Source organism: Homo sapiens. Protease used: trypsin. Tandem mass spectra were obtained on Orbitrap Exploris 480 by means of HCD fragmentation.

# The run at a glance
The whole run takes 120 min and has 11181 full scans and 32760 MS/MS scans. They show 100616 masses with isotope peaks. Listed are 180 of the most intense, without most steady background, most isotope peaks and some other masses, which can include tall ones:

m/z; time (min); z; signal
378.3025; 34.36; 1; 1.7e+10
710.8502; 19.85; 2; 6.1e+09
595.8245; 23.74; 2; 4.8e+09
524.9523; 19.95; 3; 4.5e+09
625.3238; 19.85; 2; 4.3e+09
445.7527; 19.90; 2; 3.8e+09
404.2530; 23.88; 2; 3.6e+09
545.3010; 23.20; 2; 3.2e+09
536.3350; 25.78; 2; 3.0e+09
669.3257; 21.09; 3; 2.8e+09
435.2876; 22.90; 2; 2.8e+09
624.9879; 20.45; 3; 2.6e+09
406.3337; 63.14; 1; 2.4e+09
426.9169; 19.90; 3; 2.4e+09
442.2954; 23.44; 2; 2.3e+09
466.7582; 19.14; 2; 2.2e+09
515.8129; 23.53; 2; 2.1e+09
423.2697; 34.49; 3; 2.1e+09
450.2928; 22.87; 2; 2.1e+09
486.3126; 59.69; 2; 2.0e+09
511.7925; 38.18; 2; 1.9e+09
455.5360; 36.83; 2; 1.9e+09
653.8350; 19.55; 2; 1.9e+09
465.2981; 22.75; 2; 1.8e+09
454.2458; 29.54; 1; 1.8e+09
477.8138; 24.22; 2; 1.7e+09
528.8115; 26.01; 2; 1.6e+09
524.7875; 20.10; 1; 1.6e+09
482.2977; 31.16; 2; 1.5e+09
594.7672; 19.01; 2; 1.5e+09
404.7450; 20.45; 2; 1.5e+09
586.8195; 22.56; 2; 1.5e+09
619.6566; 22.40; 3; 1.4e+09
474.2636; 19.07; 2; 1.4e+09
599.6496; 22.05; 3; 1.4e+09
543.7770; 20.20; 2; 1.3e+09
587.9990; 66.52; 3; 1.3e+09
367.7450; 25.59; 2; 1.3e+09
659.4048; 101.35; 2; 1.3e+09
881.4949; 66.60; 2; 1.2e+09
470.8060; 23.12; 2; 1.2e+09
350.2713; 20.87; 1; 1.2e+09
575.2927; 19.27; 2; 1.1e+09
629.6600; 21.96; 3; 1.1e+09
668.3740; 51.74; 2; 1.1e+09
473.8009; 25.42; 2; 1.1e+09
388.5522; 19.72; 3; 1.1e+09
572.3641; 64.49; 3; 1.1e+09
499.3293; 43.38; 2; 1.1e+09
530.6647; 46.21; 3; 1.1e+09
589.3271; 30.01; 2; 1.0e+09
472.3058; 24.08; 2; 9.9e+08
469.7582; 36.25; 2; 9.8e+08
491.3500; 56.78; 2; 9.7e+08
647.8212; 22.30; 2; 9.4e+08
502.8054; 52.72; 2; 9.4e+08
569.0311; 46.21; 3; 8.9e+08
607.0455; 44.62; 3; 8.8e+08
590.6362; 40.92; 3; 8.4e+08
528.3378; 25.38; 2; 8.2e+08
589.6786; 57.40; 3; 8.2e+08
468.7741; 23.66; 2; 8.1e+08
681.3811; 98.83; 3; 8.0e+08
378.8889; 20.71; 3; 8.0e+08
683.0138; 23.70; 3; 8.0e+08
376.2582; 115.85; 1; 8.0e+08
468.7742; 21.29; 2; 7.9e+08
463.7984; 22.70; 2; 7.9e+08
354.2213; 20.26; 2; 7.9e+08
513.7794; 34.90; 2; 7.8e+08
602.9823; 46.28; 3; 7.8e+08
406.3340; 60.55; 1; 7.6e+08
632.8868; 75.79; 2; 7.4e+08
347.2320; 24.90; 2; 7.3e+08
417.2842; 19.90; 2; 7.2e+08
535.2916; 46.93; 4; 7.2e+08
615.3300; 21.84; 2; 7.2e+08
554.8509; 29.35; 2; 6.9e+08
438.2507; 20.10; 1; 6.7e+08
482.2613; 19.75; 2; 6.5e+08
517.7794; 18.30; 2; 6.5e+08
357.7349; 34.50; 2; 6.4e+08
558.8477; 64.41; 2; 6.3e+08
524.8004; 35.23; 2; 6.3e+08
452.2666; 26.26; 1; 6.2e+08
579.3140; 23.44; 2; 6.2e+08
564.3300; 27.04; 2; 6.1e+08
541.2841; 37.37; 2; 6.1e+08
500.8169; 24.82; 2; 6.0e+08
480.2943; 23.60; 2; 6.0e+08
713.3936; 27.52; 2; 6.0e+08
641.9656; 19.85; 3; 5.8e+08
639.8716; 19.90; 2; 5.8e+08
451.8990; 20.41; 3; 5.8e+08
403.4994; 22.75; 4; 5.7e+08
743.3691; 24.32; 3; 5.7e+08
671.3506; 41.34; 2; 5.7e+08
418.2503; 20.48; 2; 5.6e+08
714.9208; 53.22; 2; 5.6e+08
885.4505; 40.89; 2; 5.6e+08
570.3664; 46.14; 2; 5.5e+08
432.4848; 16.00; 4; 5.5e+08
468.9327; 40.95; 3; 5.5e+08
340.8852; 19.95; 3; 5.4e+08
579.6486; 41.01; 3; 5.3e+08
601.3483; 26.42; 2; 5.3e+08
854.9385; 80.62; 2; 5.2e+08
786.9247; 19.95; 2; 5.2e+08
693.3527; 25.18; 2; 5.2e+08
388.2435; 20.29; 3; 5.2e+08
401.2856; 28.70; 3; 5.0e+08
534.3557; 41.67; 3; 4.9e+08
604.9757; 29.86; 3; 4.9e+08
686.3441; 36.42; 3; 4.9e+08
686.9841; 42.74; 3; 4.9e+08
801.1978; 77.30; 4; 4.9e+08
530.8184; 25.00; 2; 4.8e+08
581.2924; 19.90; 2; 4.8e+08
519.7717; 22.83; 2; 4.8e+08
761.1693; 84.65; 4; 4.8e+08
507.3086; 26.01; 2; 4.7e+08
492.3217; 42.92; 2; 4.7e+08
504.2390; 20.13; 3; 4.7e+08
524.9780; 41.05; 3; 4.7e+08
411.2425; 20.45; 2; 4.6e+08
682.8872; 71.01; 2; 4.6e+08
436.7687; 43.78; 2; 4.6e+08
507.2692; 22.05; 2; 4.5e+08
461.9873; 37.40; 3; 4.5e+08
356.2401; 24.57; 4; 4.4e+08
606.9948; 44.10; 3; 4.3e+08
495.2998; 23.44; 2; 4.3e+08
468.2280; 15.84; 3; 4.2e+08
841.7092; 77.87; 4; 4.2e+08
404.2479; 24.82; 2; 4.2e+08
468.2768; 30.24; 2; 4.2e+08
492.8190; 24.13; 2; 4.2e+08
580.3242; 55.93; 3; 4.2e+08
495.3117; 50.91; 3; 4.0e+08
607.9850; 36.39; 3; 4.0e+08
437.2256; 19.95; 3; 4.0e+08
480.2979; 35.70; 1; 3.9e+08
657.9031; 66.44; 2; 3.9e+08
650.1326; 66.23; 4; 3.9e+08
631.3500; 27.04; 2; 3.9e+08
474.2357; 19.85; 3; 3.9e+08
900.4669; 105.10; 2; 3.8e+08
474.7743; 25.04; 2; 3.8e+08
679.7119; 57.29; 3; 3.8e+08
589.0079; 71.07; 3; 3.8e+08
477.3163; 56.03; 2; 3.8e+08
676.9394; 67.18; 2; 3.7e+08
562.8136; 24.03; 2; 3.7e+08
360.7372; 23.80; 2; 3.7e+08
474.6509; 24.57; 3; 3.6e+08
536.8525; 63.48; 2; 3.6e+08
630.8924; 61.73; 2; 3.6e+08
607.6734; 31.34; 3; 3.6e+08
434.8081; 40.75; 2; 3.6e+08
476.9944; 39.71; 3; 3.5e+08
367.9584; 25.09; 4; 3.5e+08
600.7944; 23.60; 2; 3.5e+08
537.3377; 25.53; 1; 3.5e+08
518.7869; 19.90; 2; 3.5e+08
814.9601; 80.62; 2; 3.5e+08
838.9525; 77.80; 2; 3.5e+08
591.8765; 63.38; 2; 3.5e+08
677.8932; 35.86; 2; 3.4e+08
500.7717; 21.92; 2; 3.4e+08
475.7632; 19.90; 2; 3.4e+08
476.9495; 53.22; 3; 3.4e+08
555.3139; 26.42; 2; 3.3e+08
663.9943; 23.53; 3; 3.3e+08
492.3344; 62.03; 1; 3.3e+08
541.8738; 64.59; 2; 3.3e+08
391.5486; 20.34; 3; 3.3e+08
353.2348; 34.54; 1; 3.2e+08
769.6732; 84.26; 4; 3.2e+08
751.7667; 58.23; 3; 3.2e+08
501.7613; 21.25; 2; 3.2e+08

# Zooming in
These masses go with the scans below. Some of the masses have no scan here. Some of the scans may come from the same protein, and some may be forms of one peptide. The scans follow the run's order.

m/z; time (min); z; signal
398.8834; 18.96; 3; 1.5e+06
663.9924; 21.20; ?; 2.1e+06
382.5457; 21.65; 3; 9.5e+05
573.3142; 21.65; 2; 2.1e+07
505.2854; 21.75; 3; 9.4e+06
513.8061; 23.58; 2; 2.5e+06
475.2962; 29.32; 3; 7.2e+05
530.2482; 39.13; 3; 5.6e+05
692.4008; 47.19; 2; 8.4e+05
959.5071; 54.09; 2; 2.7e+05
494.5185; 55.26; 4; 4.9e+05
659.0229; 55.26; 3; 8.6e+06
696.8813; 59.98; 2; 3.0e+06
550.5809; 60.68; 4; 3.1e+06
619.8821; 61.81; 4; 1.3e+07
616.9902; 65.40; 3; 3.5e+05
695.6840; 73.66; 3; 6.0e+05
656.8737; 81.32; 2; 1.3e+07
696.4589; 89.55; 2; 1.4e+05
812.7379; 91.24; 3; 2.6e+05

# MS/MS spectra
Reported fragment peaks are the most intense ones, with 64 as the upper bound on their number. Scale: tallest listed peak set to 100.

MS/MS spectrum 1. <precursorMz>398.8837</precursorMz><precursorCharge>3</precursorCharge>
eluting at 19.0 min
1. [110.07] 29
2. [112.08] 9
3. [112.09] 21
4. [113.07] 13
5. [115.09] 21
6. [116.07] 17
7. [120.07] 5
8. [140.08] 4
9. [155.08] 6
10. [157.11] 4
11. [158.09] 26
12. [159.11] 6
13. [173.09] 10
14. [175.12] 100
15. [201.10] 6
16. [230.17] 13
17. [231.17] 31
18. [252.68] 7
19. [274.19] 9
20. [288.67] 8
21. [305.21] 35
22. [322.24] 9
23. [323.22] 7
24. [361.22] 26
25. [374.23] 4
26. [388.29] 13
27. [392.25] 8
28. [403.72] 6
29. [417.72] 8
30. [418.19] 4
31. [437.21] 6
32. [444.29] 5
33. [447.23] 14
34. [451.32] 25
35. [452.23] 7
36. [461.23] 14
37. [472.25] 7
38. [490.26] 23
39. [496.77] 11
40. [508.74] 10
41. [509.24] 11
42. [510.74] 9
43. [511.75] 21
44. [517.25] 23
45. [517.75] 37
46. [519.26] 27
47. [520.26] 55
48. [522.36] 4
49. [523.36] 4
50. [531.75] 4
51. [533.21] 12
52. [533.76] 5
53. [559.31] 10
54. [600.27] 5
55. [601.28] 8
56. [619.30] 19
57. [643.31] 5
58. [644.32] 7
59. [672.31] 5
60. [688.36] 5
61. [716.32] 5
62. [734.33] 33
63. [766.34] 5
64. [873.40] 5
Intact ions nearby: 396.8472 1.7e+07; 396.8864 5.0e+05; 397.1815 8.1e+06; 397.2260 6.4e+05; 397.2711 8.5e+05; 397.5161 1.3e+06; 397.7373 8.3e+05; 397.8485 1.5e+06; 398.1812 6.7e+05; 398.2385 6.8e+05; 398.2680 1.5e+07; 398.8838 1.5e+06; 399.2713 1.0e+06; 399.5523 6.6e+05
Ion assignments: R-NH3 immonium 112.09 | y1-H2O 157.11 | y1-NH3 158.09 | y1 175.12 | y2 274.19 | b2^2 288.67 | intact tag 305.21 | y3 361.22 | b4^2 417.72 | b5-H2O^2 452.23 | b5^2 461.23 | y4-H2O 472.25 | y4 490.26 | b2-NH3 559.31 | y5 619.30 | b3-NH3 688.36 | y6-H2O 716.32 | y6 734.33
First choice: [+304.2071]-RDEESVR
ID confidence: high
Next best: n/a
Protein: Differentially expressed in FDCP 6 homolog (DEF6, Q9H4E7)

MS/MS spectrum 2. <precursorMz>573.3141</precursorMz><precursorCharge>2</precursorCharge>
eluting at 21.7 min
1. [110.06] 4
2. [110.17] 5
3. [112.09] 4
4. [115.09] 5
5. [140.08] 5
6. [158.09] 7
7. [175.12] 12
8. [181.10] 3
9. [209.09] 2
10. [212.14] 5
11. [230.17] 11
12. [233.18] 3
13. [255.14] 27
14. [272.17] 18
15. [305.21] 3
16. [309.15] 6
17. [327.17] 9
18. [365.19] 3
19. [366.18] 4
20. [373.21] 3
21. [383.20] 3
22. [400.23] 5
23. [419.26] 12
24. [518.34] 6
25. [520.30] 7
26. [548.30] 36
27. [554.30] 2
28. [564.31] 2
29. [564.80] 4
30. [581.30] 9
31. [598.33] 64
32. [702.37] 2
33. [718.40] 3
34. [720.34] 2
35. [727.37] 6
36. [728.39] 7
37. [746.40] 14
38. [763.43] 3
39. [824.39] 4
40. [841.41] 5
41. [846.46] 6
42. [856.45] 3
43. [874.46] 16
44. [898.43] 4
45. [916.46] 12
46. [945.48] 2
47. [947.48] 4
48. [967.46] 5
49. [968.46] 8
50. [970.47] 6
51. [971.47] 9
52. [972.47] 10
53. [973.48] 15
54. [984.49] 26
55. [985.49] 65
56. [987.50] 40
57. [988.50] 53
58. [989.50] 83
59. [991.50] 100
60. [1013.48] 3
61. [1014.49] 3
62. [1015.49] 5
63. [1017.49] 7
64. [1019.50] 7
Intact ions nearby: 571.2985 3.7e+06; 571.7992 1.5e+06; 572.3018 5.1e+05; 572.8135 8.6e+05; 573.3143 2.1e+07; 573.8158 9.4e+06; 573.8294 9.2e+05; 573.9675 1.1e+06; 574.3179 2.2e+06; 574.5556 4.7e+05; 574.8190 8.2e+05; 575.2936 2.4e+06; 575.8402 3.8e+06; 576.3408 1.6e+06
Ion assignments: R-NH3 immonium 112.09 | y1-NH3 158.09 | y1 175.12 | y2-NH3 255.14 | y2 272.17 | intact tag 305.21 | PTQ-H2O internal 309.15 | PTQ internal 327.17 | y3-NH3 383.20 | y3 400.23 | b1 419.26 | a2 520.30 | b2 548.30 | parent-H2O^2 564.31 | parent-NH3^2 564.80 | y5-NH3 581.30 | y5 598.33 | a4 718.40 | y6 727.37 | b4-H2O 728.39 | b4 746.40 | a5 846.46 | b5-H2O 856.45 | b5 874.46
First choice: [+304.2071]-NEPTQPR
ID confidence: high
Next best: n/a
Protein: PDZ and LIM domain protein 3 (PDLIM3, Q53GG5)

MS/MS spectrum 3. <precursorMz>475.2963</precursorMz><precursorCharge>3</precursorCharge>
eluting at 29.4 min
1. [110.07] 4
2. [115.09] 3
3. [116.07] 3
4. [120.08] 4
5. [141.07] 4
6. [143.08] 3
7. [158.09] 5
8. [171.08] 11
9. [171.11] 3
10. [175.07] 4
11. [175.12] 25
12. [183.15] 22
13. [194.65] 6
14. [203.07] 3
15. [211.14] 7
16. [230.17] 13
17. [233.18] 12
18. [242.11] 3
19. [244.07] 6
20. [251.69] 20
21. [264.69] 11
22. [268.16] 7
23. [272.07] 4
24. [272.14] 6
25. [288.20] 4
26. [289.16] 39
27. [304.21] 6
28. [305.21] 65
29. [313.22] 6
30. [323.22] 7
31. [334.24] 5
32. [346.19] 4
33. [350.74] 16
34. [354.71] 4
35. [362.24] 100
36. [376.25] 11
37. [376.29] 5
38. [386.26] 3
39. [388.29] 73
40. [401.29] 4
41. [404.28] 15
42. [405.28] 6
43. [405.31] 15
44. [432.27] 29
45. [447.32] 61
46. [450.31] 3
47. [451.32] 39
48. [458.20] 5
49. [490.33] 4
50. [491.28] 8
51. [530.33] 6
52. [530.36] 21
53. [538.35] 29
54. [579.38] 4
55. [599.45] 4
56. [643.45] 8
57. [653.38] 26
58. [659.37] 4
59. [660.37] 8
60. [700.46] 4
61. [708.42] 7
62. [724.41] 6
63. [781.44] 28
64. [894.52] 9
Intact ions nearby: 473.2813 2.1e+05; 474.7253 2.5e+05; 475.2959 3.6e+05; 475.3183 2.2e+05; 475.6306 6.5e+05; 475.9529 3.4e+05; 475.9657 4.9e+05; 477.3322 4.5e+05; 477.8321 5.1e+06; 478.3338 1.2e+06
Ion assignments: PIG internal 268.16 | intact tag 305.21 | b3-H2O^2 313.22 | b4^2 350.74 | b5^2 386.26 | a1 405.31 | y1 451.32 | b2 530.36 | y2 538.35 | b3 643.45 | y3 653.38 | b4 700.46 | y4 724.41 | y5 781.44 | y6 894.52
First choice: K[+304.2071]PIGADSK[+304.2071]
ID confidence: fairly high
Next best: n/a
Protein: Isoform 4 of Four and a half LIM domains protein 1 (FHL1, Q13642-4) (or a close relative)

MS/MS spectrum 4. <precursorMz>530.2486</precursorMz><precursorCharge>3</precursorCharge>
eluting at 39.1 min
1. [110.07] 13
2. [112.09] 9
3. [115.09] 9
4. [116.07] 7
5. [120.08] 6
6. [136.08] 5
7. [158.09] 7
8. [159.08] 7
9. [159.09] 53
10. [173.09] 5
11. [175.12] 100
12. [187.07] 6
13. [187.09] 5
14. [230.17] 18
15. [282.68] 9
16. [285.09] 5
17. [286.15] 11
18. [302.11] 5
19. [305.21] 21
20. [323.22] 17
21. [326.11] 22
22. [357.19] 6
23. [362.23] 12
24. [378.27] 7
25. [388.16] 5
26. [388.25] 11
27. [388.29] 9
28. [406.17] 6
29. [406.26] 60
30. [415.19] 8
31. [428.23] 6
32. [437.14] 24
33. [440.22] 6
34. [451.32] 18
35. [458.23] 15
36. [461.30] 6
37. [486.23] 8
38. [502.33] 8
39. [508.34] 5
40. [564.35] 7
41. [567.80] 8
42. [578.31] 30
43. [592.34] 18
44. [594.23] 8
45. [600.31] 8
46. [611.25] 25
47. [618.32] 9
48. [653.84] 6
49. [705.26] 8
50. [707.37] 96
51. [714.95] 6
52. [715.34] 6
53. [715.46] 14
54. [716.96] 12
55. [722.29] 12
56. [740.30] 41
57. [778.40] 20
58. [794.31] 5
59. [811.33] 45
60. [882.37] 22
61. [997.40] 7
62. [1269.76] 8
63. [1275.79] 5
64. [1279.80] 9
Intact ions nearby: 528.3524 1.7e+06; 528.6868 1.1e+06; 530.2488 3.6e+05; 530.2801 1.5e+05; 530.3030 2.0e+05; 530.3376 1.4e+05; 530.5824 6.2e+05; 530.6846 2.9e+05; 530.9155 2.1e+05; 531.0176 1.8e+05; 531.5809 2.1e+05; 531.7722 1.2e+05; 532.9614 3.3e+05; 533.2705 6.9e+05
Ion assignments: R-NH3 immonium 112.09 | y1-NH3 158.09 | DA-CO internal 159.08 | W immonium 159.09 | y1 175.12 | DA internal 187.07 | ER internal 286.15 | WD internal 302.11 | intact tag 305.21 | y2 326.11 | AER internal 357.19 | a1 378.27 | y6^2 406.17 | b1 406.26 | ERE internal 415.19 | AAER internal 428.23 | y3-H2O 437.14 | AERE internal 486.23 | a2 564.35 | b7^2 567.80 | b2 592.34 | y4-NH3 594.23 | y4 611.25 | b3 707.37 | y5-H2O 722.29 | y5 740.30 | b4 778.40 | y6-NH3 794.31 | y6 811.33 | y7 882.37 | y8 997.40
First choice: [+304.2071]-TWDAAEREC[+47.9847]R
ID confidence: fairly high
Next best: n/a
Protein: Versican core protein (VCAN, P13611)

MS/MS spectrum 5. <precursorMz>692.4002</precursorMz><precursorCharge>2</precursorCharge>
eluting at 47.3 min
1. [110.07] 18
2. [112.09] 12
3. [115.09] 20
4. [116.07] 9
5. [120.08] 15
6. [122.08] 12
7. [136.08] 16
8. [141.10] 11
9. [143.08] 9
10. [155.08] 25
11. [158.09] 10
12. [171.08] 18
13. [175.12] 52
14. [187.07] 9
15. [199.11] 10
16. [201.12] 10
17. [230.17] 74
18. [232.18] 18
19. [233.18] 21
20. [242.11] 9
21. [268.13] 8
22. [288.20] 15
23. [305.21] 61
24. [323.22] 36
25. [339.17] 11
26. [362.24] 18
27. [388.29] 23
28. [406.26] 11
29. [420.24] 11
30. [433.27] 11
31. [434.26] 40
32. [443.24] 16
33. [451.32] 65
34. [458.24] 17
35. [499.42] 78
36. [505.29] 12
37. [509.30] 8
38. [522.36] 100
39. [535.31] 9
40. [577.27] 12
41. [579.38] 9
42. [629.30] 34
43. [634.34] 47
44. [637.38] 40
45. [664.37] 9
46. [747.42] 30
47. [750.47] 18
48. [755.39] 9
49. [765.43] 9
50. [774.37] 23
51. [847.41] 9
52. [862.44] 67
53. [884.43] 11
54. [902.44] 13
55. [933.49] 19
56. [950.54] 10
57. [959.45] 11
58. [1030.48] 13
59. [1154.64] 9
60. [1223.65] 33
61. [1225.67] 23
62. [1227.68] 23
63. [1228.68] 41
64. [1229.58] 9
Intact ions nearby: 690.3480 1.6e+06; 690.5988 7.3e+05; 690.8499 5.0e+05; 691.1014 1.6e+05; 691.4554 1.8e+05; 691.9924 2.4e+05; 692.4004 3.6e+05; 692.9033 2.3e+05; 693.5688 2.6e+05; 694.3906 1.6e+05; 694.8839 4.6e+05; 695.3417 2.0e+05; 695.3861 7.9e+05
Ion assignments: intact tag 305.21 | y1 451.32 | b2 505.29 | y2 522.36 | b3 634.34 | y3 637.38 | b4 747.42 | y4 750.47 | b5 862.44 | b6 933.49
First choice: [+304.2071]-AEEIDAK[+304.2071]
ID confidence: low
Next best: [+304.2071]-EAEIDAK[+304.2071] - very low
The order of two neighbouring residues is in doubt.
Protein: V-type proton ATPase subunit E 1 (ATP6V1E1, P36543) (or a close relative), if the peptide is right

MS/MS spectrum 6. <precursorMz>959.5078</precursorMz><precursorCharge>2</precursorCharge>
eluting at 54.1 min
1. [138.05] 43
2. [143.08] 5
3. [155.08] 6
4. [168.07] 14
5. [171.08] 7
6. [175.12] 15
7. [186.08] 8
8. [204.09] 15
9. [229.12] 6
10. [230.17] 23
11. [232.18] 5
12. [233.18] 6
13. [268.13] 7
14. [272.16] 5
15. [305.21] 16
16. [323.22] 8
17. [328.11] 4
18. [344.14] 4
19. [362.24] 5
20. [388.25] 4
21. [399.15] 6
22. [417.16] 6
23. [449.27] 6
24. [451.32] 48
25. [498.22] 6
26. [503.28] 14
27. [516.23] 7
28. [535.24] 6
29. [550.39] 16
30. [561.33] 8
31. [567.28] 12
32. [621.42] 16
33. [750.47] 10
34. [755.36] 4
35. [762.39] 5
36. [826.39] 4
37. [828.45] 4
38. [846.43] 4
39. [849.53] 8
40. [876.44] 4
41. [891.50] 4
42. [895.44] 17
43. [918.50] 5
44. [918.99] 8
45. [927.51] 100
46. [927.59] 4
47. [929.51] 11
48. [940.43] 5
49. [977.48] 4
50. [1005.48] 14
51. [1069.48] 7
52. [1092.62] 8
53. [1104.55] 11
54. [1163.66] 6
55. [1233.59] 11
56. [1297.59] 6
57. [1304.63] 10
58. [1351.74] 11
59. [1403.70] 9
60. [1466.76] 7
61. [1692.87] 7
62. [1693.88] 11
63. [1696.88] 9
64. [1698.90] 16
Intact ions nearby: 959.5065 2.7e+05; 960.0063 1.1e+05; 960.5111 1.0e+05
Ion assignments: intact tag 305.21 | y1 451.32 | b2-CH4SO 503.28 | y2 550.39 | b2 567.28 | y3 621.42 | y4 750.47 | b4 755.36 | b5-CH4SO 762.39 | b5 826.39 | y5 849.53 | b6-CH4SO 876.44 | parent-CH4SO^2 927.51 | b6 940.43 | b7-CH4SO 1005.48 | b7 1069.48 | y7 1092.62 | b8-CH4SO 1104.55 | y8 1163.66 | b9-CH4SO 1233.59 | b9 1297.59 | b10-CH4SO 1304.63 | y10 1351.74 | b11-CH4SO 1403.70 | y11 1466.76
First choice: [+304.2071]-M[+15.9949]DSTANEVEAVK[+304.2071]
ID confidence: high
Next best: n/a
Protein: Protein disulfide-isomerase (P4HB, P07237)

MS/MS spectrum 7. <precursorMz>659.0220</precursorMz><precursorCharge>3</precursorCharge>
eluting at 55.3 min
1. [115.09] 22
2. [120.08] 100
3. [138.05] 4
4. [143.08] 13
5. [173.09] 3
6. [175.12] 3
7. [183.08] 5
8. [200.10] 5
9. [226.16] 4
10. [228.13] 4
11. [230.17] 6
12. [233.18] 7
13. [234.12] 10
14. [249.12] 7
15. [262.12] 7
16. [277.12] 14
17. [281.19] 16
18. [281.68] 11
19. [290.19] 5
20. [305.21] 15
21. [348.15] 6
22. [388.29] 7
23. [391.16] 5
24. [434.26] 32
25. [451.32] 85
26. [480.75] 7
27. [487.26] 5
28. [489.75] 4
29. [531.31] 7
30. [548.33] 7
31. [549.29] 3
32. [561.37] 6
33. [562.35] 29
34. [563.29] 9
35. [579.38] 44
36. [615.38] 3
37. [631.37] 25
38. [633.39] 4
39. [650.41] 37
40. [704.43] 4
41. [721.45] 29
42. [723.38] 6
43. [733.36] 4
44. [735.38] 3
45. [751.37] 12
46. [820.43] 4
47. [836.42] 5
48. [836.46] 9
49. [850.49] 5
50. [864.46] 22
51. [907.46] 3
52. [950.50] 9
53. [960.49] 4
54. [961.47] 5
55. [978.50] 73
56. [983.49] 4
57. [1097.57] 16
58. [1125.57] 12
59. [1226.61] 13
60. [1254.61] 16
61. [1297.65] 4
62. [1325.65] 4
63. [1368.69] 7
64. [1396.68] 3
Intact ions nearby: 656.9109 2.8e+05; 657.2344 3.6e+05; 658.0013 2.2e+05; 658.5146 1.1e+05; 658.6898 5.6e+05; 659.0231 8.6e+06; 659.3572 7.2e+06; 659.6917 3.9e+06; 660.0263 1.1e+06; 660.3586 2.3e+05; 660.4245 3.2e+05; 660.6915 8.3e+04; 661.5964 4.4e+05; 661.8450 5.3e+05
Ion assignments: a2 115.09 | F immonium 120.08 | b2 143.08 | AT internal 173.09 | AQ internal 200.10 | y1^2 226.16 | LN internal 228.13 | NF-CO internal 234.12 | FE-CO internal 249.12 | NF internal 262.12 | FE internal 277.12 | y2-NH3^2 281.68 | y2^2 290.19 | intact tag 305.21 | FEA internal 348.15 | NFE internal 391.16 | y1 451.32 | b9-H2O^2 480.75 | b5 487.26 | b9^2 489.75 | y2-H2O 561.37 | y2-NH3 562.35 | b10^2 563.29 | y2 579.38 | y3-NH3 633.39 | y3 650.41 | y4-NH3 704.43 | y4 721.45 | a7 723.38 | b7-H2O 733.36 | b7 751.37 | a8 836.46 | y5 850.49 | b8 864.46 | a9 950.50 | b9-H2O 960.49 | b9-NH3 961.47 | b9 978.50 | a10 1097.57 | b10 1125.57 | a11 1226.61 | b11 1254.61 | a12 1297.65 | b12 1325.65 | a13 1368.69 | b13 1396.68
First choice: AATSRYTLNFEAAQK[+304.2071]
ID confidence: high
Next best: n/a
Protein: Versican core protein (VCAN, P13611)

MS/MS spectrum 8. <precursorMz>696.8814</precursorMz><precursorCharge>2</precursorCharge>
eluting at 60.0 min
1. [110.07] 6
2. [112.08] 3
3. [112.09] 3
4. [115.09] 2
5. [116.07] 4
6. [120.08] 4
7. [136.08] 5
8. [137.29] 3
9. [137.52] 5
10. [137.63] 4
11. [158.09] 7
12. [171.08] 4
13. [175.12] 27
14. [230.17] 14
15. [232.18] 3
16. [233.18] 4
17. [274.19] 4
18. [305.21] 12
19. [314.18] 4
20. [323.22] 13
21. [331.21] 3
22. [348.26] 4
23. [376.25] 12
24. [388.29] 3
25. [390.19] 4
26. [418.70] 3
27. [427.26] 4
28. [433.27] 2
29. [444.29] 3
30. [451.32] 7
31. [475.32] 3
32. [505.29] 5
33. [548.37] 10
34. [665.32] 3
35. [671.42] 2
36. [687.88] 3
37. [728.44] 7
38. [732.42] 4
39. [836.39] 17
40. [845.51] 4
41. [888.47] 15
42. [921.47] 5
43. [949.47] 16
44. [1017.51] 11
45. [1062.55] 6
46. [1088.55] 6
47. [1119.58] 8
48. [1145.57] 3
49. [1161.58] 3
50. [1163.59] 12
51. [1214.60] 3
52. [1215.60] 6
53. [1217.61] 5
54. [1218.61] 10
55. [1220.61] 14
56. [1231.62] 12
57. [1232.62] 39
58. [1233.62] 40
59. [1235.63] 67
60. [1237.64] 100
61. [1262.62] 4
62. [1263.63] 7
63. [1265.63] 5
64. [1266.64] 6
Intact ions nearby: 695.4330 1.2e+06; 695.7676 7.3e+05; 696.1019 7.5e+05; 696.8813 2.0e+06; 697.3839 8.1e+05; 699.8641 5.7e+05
Ion assignments: R-NH3 immonium 112.09 | y1-NH3 158.09 | y1 175.12 | y2 274.19 | intact tag 305.21 | y3-NH3 314.18 | y3 331.21 | a1 348.26 | b1 376.25 | y4-NH3 427.26 | y4 444.29 | b2 505.29 | b3 665.32 | y7 671.42 | parent-H2O^2 687.88 | y8 728.44 | b6 836.39 | y9 888.47 | a7 921.47 | b7 949.47 | y10 1017.51 | b8 1062.55 | b9 1119.58
First choice: [+304.2071]-AQ[+0.9840]C[+57.0215]GGGLLGVR
ID confidence: high
Next best: n/a
Protein: Versican core protein (VCAN, P13611)

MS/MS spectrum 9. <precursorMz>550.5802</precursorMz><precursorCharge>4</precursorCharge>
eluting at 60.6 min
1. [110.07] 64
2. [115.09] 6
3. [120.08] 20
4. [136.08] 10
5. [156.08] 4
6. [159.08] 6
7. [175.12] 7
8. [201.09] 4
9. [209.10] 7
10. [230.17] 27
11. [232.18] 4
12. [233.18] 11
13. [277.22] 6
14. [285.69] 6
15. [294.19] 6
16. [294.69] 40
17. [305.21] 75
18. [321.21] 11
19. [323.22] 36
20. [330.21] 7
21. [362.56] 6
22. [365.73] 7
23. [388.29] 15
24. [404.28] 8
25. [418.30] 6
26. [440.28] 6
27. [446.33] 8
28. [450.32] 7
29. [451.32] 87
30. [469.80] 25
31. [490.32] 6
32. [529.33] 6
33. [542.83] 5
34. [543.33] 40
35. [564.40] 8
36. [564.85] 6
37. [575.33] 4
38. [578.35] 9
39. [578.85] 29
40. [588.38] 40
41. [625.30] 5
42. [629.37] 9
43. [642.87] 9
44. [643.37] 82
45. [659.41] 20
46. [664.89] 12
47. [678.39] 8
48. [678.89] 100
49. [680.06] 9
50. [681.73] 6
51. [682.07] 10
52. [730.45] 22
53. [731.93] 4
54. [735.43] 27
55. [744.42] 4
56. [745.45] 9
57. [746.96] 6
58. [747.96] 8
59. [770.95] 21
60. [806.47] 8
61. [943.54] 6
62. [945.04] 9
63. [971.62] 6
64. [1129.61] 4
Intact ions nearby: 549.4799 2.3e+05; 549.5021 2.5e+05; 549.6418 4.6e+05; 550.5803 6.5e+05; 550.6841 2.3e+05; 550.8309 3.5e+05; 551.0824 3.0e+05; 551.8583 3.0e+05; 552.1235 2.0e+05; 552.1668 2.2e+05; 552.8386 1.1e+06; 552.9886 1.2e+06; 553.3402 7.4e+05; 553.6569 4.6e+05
Ion assignments: H immonium 110.07 | F immonium 120.08 | AE internal 201.09 | AH internal 209.10 | y2^2 294.69 | intact tag 305.21 | y3^2 330.21 | y4^2 365.73 | y1 451.32 | b3^2 469.80 | b4^2 543.33 | b5^2 578.85 | y2 588.38 | b6^2 643.37 | y3 659.41 | b7^2 678.89 | y4 730.45 | b8^2 735.43 | b9^2 770.95 | b10^2 806.47
First choice: [+304.2071]-K[+304.2071]SNFAEALAAHK[+304.2071]
ID confidence: high
Next best: n/a
Protein: Protein disulfide-isomerase (P4HB, P07237)

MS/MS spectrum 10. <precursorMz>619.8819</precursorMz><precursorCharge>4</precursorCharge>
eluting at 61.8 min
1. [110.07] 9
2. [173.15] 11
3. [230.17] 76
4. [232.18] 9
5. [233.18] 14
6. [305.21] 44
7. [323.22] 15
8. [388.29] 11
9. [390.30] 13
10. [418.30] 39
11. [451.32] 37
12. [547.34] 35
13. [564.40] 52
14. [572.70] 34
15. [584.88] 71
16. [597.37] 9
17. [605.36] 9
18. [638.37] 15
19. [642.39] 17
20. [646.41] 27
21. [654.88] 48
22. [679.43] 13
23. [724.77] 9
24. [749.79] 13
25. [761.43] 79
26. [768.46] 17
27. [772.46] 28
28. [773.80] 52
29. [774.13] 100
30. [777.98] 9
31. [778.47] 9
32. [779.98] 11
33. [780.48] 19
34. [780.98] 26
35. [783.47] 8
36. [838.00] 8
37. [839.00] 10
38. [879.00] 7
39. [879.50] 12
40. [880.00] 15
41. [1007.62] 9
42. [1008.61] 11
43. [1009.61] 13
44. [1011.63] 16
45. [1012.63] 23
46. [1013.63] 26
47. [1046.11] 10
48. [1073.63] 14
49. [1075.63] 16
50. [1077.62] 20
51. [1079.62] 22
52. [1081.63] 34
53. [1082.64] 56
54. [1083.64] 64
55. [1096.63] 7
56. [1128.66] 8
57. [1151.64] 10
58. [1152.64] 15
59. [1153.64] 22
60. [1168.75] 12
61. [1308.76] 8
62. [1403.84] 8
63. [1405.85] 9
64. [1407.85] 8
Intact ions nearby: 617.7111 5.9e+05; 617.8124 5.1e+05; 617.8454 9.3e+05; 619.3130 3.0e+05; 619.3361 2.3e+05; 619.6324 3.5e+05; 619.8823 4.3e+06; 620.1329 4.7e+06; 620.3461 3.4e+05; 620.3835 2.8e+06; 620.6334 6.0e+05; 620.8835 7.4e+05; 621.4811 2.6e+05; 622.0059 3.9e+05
Ion assignments: intact tag 305.21 | a1 390.30 | b1 418.30 | y1 451.32 | b2 547.34 | y2 564.40 | y7^3 572.70 | y5^2 584.88 | b5^2 597.37 | K[+304.2071]N[+0.9840]G internal 605.36 | b9^3 638.37 | y6^2 642.39 | b3 646.41 | b6^2 654.88 | y3 679.43 | b4 761.43 | y5 1168.75 | b6 1308.76
First choice: [+304.2071]-IEVDK[+304.2071]N[+0.9840]GK[+304.2071]DLK[+304.2071]
ID confidence: high
Next best: n/a
Protein: Versican core protein (VCAN, P13611)

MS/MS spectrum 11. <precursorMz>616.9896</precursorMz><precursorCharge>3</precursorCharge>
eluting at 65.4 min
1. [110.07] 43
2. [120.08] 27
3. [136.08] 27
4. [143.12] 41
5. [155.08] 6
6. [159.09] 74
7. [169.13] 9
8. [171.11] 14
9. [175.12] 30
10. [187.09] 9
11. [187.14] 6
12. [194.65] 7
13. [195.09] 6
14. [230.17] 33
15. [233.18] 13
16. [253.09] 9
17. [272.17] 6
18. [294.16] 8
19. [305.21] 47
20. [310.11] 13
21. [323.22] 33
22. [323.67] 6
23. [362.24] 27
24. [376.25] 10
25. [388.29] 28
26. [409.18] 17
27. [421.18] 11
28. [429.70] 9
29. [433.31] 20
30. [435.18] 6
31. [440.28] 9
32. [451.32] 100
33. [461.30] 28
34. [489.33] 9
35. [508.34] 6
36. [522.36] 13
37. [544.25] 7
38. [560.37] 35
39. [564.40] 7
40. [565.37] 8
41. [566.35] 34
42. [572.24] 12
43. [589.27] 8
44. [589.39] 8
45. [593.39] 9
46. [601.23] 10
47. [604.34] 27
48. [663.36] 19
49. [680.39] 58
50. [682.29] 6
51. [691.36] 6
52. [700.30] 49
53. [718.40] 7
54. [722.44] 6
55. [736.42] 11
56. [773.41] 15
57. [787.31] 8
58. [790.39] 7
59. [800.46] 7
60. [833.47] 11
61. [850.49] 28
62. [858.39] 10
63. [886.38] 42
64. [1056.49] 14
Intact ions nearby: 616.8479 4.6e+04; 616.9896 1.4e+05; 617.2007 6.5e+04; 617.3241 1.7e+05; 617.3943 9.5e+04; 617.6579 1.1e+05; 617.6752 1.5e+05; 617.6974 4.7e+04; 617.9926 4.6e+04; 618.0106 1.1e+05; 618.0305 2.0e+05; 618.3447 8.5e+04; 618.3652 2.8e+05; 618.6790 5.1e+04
Ion assignments: H immonium 110.07 | Y immonium 136.08 | IG-CO internal 143.12 | W immonium 159.09 | IG internal 171.11 | GH internal 195.09 | HD internal 253.09 | b3 294.16 | intact tag 305.21 | GHD internal 310.11 | b4 409.18 | y1-H2O 433.31 | b7-NH3^2 435.18 | y1 451.32 | a5 544.25 | y2 566.35 | b5 572.24 | y3-NH3 663.36 | y3 680.39 | b6-H2O 682.29 | b6 700.30 | y5-NH3 833.47 | y5 850.49 | a7 858.39 | b7 886.38 | b9 1056.49
First choice: VGHDYQWIGLNDK[+304.2071]
ID confidence: high
Next best: n/a
Protein: Versican core protein (VCAN, P13611)

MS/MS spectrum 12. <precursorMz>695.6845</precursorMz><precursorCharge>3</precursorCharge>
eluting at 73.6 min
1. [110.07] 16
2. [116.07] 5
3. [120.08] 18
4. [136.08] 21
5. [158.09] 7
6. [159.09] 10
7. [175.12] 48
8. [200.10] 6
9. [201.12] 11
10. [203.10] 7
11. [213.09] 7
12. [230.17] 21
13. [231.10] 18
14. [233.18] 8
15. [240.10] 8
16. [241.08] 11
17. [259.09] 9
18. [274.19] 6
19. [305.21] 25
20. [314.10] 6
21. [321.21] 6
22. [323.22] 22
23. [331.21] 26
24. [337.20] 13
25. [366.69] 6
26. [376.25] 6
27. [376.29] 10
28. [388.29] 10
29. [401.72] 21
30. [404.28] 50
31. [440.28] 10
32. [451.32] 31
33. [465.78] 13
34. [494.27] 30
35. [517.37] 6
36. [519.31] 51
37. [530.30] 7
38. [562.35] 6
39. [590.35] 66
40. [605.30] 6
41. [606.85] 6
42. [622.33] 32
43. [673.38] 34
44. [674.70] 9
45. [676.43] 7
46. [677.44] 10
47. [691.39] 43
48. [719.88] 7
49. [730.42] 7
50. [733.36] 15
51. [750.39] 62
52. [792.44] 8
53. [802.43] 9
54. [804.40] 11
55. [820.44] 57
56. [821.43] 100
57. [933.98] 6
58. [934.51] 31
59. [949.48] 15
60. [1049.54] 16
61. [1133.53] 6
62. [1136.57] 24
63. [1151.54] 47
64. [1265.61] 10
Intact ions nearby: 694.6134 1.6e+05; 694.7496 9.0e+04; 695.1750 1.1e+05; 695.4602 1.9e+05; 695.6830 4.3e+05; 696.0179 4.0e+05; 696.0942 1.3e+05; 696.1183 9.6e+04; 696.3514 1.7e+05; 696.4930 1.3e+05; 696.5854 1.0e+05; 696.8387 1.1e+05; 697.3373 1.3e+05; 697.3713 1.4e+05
Ion assignments: Y immonium 136.08 | y1-NH3 158.09 | y1 175.12 | AQ internal 200.10 | TE-CO internal 203.10 | TE-H2O internal 213.09 | TE internal 231.10 | EE-H2O internal 241.08 | EE internal 259.09 | y2 274.19 | intact tag 305.21 | y3 331.21 | a1 376.29 | b1 404.28 | y4 494.27 | b2 519.31 | a3 562.35 | b3 590.35 | y5-NH3 605.30 | y5 622.33 | b4-H2O 673.38 | b4 691.39 | y6-NH3 733.36 | y6 750.39 | a5 792.44 | b5-H2O 802.43 | y7-NH3 804.40 | b5 820.44 | y7 821.43 | y8 934.51 | b6 949.48 | y9 1049.54 | b8-H2O 1133.53 | y10 1136.57 | b8 1151.54 | y11 1265.61
First choice: [+304.2071]-VDATEESDLAQQYGVR
ID confidence: high
Next best: n/a
Protein: Protein disulfide-isomerase (P4HB, P07237)

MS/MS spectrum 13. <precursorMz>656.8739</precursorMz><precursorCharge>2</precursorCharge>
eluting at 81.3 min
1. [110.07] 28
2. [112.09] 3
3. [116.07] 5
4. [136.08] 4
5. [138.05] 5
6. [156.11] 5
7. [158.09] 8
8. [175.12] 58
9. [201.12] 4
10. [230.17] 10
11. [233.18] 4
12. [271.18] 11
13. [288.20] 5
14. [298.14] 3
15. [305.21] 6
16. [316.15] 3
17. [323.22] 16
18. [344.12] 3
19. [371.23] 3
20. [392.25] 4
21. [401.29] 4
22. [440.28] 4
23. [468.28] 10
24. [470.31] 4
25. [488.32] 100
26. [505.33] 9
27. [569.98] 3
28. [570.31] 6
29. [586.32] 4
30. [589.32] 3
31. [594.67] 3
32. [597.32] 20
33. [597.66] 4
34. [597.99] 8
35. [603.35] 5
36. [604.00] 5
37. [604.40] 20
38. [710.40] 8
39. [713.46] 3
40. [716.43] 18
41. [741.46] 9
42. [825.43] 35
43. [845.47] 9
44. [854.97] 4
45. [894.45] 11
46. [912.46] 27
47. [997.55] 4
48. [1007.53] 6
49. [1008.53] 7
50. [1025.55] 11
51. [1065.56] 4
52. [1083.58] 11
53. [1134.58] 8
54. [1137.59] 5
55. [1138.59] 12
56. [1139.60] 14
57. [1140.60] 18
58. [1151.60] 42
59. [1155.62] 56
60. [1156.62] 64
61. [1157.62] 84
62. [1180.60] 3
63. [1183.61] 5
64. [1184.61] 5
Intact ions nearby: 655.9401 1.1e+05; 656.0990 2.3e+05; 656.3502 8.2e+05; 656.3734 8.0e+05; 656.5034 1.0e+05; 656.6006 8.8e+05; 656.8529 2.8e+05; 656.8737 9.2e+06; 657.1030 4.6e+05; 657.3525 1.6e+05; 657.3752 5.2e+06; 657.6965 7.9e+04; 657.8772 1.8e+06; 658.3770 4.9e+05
Ion assignments: R-NH3 immonium 112.09 | Y immonium 136.08 | y1-NH3 158.09 | y1 175.12 | SL internal 201.12 | y2-NH3 271.18 | y2 288.20 | IN[+0.9840]S-H2O internal 298.14 | intact tag 305.21 | IN[+0.9840]S internal 316.15 | y3 401.29 | a1 440.28 | b1 468.28 | y4-H2O 470.31 | y4 488.32 | y5-NH3 586.32 | b2 597.32 | y5 603.35 | b3 710.40 | y6 716.43 | b4 825.43 | y7 845.47 | b5-H2O 894.45 | b5 912.46 | a6 997.55 | b6-H2O 1007.53 | b6-H2O 13C 1008.53 | b6 1025.55
First choice: [+304.2071]-YEIN[+0.9840]SLIR
ID confidence: high
Next best: n/a
Protein: Versican core protein (VCAN, P13611)

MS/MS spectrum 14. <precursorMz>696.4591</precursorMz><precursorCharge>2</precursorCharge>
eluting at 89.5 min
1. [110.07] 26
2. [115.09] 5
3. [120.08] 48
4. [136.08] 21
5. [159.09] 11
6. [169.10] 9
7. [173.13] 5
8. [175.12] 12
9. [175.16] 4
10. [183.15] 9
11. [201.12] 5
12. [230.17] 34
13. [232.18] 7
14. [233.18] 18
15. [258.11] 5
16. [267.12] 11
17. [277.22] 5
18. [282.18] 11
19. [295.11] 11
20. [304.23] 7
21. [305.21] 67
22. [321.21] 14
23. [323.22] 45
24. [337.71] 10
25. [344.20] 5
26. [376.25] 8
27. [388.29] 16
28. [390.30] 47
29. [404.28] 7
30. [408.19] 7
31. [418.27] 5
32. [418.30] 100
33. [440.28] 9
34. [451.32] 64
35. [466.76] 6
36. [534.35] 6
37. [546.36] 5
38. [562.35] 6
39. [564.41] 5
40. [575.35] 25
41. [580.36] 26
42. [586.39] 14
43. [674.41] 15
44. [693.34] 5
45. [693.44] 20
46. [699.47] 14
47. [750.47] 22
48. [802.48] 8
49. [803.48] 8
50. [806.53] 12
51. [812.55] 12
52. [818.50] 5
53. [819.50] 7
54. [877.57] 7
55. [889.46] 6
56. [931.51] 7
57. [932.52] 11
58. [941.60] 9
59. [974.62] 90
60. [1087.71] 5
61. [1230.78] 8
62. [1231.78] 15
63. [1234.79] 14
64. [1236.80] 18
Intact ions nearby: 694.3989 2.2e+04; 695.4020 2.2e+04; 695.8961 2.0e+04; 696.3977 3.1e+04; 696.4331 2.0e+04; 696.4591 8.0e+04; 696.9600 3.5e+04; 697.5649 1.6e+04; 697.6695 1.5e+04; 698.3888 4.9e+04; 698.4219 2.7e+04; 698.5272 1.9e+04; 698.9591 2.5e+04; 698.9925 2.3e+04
Ion assignments: PAL internal 282.18 | intact tag 305.21 | a1 390.30 | b1 418.30 | y1 451.32 | y2-H2O 562.35 | y2 580.36 | b3 586.39 | y3 693.44 | b4 699.47 | y4 806.53 | b5 812.55 | y5 877.57 | b6 941.60 | y6 974.62
First choice: [+304.2071]-LPALLEK[+304.2071]
ID confidence: high
Next best: n/a
Protein: Inositol 1,4,5-trisphosphate-gated calcium channel ITPR1 (ITPR1, Q14643) (or a close relative)

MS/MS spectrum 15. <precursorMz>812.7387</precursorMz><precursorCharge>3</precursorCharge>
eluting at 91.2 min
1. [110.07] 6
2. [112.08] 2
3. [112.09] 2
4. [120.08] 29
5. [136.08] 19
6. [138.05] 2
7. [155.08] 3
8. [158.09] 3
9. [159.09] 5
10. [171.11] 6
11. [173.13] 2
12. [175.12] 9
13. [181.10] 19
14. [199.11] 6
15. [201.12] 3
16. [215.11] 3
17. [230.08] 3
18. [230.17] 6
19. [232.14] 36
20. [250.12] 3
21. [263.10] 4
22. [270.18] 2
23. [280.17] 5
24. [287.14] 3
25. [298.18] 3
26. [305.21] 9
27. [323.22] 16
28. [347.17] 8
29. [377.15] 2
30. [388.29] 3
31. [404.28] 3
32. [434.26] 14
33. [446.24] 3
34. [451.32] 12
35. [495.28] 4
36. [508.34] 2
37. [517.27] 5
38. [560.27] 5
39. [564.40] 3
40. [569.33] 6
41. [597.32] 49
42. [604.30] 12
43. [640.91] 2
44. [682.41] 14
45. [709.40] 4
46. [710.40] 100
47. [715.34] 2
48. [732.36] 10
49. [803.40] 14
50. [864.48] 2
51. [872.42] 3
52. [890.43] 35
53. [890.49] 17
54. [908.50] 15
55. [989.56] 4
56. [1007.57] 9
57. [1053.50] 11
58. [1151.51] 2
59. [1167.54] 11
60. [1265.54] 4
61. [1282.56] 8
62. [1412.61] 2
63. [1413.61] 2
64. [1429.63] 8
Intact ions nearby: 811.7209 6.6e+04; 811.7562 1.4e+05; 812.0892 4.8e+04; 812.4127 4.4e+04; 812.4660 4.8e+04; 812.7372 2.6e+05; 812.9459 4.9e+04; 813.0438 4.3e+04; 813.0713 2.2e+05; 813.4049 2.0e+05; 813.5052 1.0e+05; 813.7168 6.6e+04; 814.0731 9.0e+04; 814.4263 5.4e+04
Ion assignments: R-NH3 immonium 112.09 | F immonium 120.08 | Y immonium 136.08 | y1-NH3 158.09 | AV internal 171.11 | TV-CO internal 173.13 | y1 175.12 | PT-H2O internal 181.10 | PT internal 199.11 | TV internal 201.12 | y2-NH3 215.11 | DN internal 230.08 | y2 232.14 | FD internal 263.10 | PTV-H2O internal 280.17 | SAQ internal 287.14 | PTV internal 298.18 | intact tag 305.21 | y3 347.17 | FDN internal 377.15 | b1 434.26 | y4 446.24 | y5 517.27 | PTVFD internal 560.27 | a2 569.33 | b2 597.32 | y6 604.30 | a3 682.41 | b3 710.40 | y7-NH3 715.34 | y7 732.36 | y8 803.40 | y9-H2O 872.42 | y9 890.43 | b5-H2O 890.49 | b5 908.50 | b6-H2O 989.56 | b6 1007.57 | y10 1053.50 | y11 1167.54 | y12-NH3 1265.54 | y12 1282.56 | y13-NH3 1412.61 | y13-NH3 13C 1413.61 | y13 1429.63
First choice: [+304.2071]-EYIPTVFDNYSAQSAVDGR
ID confidence: high
Next best: n/a
Protein: Rho-related GTP-binding protein RhoG (RHOG, P84095)

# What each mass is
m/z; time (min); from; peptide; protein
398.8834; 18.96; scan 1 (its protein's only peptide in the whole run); [+304.2071]-RDEESVR; DEF6 (rests on one peptide)
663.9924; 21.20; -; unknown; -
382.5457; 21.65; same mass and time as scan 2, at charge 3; [+304.2071]-NEPTQPR; PDLIM3
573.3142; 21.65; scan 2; [+304.2071]-NEPTQPR; PDLIM3
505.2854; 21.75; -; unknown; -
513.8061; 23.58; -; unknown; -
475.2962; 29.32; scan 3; K[+304.2071]PIGADSK[+304.2071]; FHL1 (or a close relative)
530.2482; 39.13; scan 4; [+304.2071]-TWDAAEREC[+47.9847]R; VCAN
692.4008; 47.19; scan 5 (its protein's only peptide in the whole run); [+304.2071]-AEEIDAK[+304.2071] (only a guess); ATP6V1E1 (or a close relative), if the peptide is right (rests on one peptide)
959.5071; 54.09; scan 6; [+304.2071]-M[+15.9949]DSTANEVEAVK[+304.2071]; P4HB
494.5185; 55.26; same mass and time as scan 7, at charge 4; AATSRYTLNFEAAQK[+304.2071]; VCAN
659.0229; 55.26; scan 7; AATSRYTLNFEAAQK[+304.2071]; VCAN
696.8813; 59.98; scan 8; [+304.2071]-AQ[+0.9840]C[+57.0215]GGGLLGVR; VCAN
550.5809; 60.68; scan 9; [+304.2071]-K[+304.2071]SNFAEALAAHK[+304.2071]; P4HB
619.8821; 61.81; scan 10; [+304.2071]-IEVDK[+304.2071]N[+0.9840]GK[+304.2071]DLK[+304.2071]; VCAN
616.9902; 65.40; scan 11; VGHDYQWIGLNDK[+304.2071]; VCAN
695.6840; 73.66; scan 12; [+304.2071]-VDATEESDLAQQYGVR; P4HB
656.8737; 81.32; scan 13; [+304.2071]-YEIN[+0.9840]SLIR; VCAN
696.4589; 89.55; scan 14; [+304.2071]-LPALLEK[+304.2071]; ITPR1 (or a close relative)
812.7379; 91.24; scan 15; [+304.2071]-EYIPTVFDNYSAQSAVDGR; RHOG

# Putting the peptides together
- Scans 4, 7, 8, 10, 11 and 13: 6 peptides of Versican core protein (VCAN, P13611). These scans cover residues 69-79, 156-170, 313-323, 3189-3198, 3219-3231 and 3315-3322 of its 3396 residues.
- Scans 6, 9 and 12: 3 peptides of Protein disulfide-isomerase (P4HB, P07237). These scans cover residues 31-42, 82-97 and 425-436 of its 508 residues.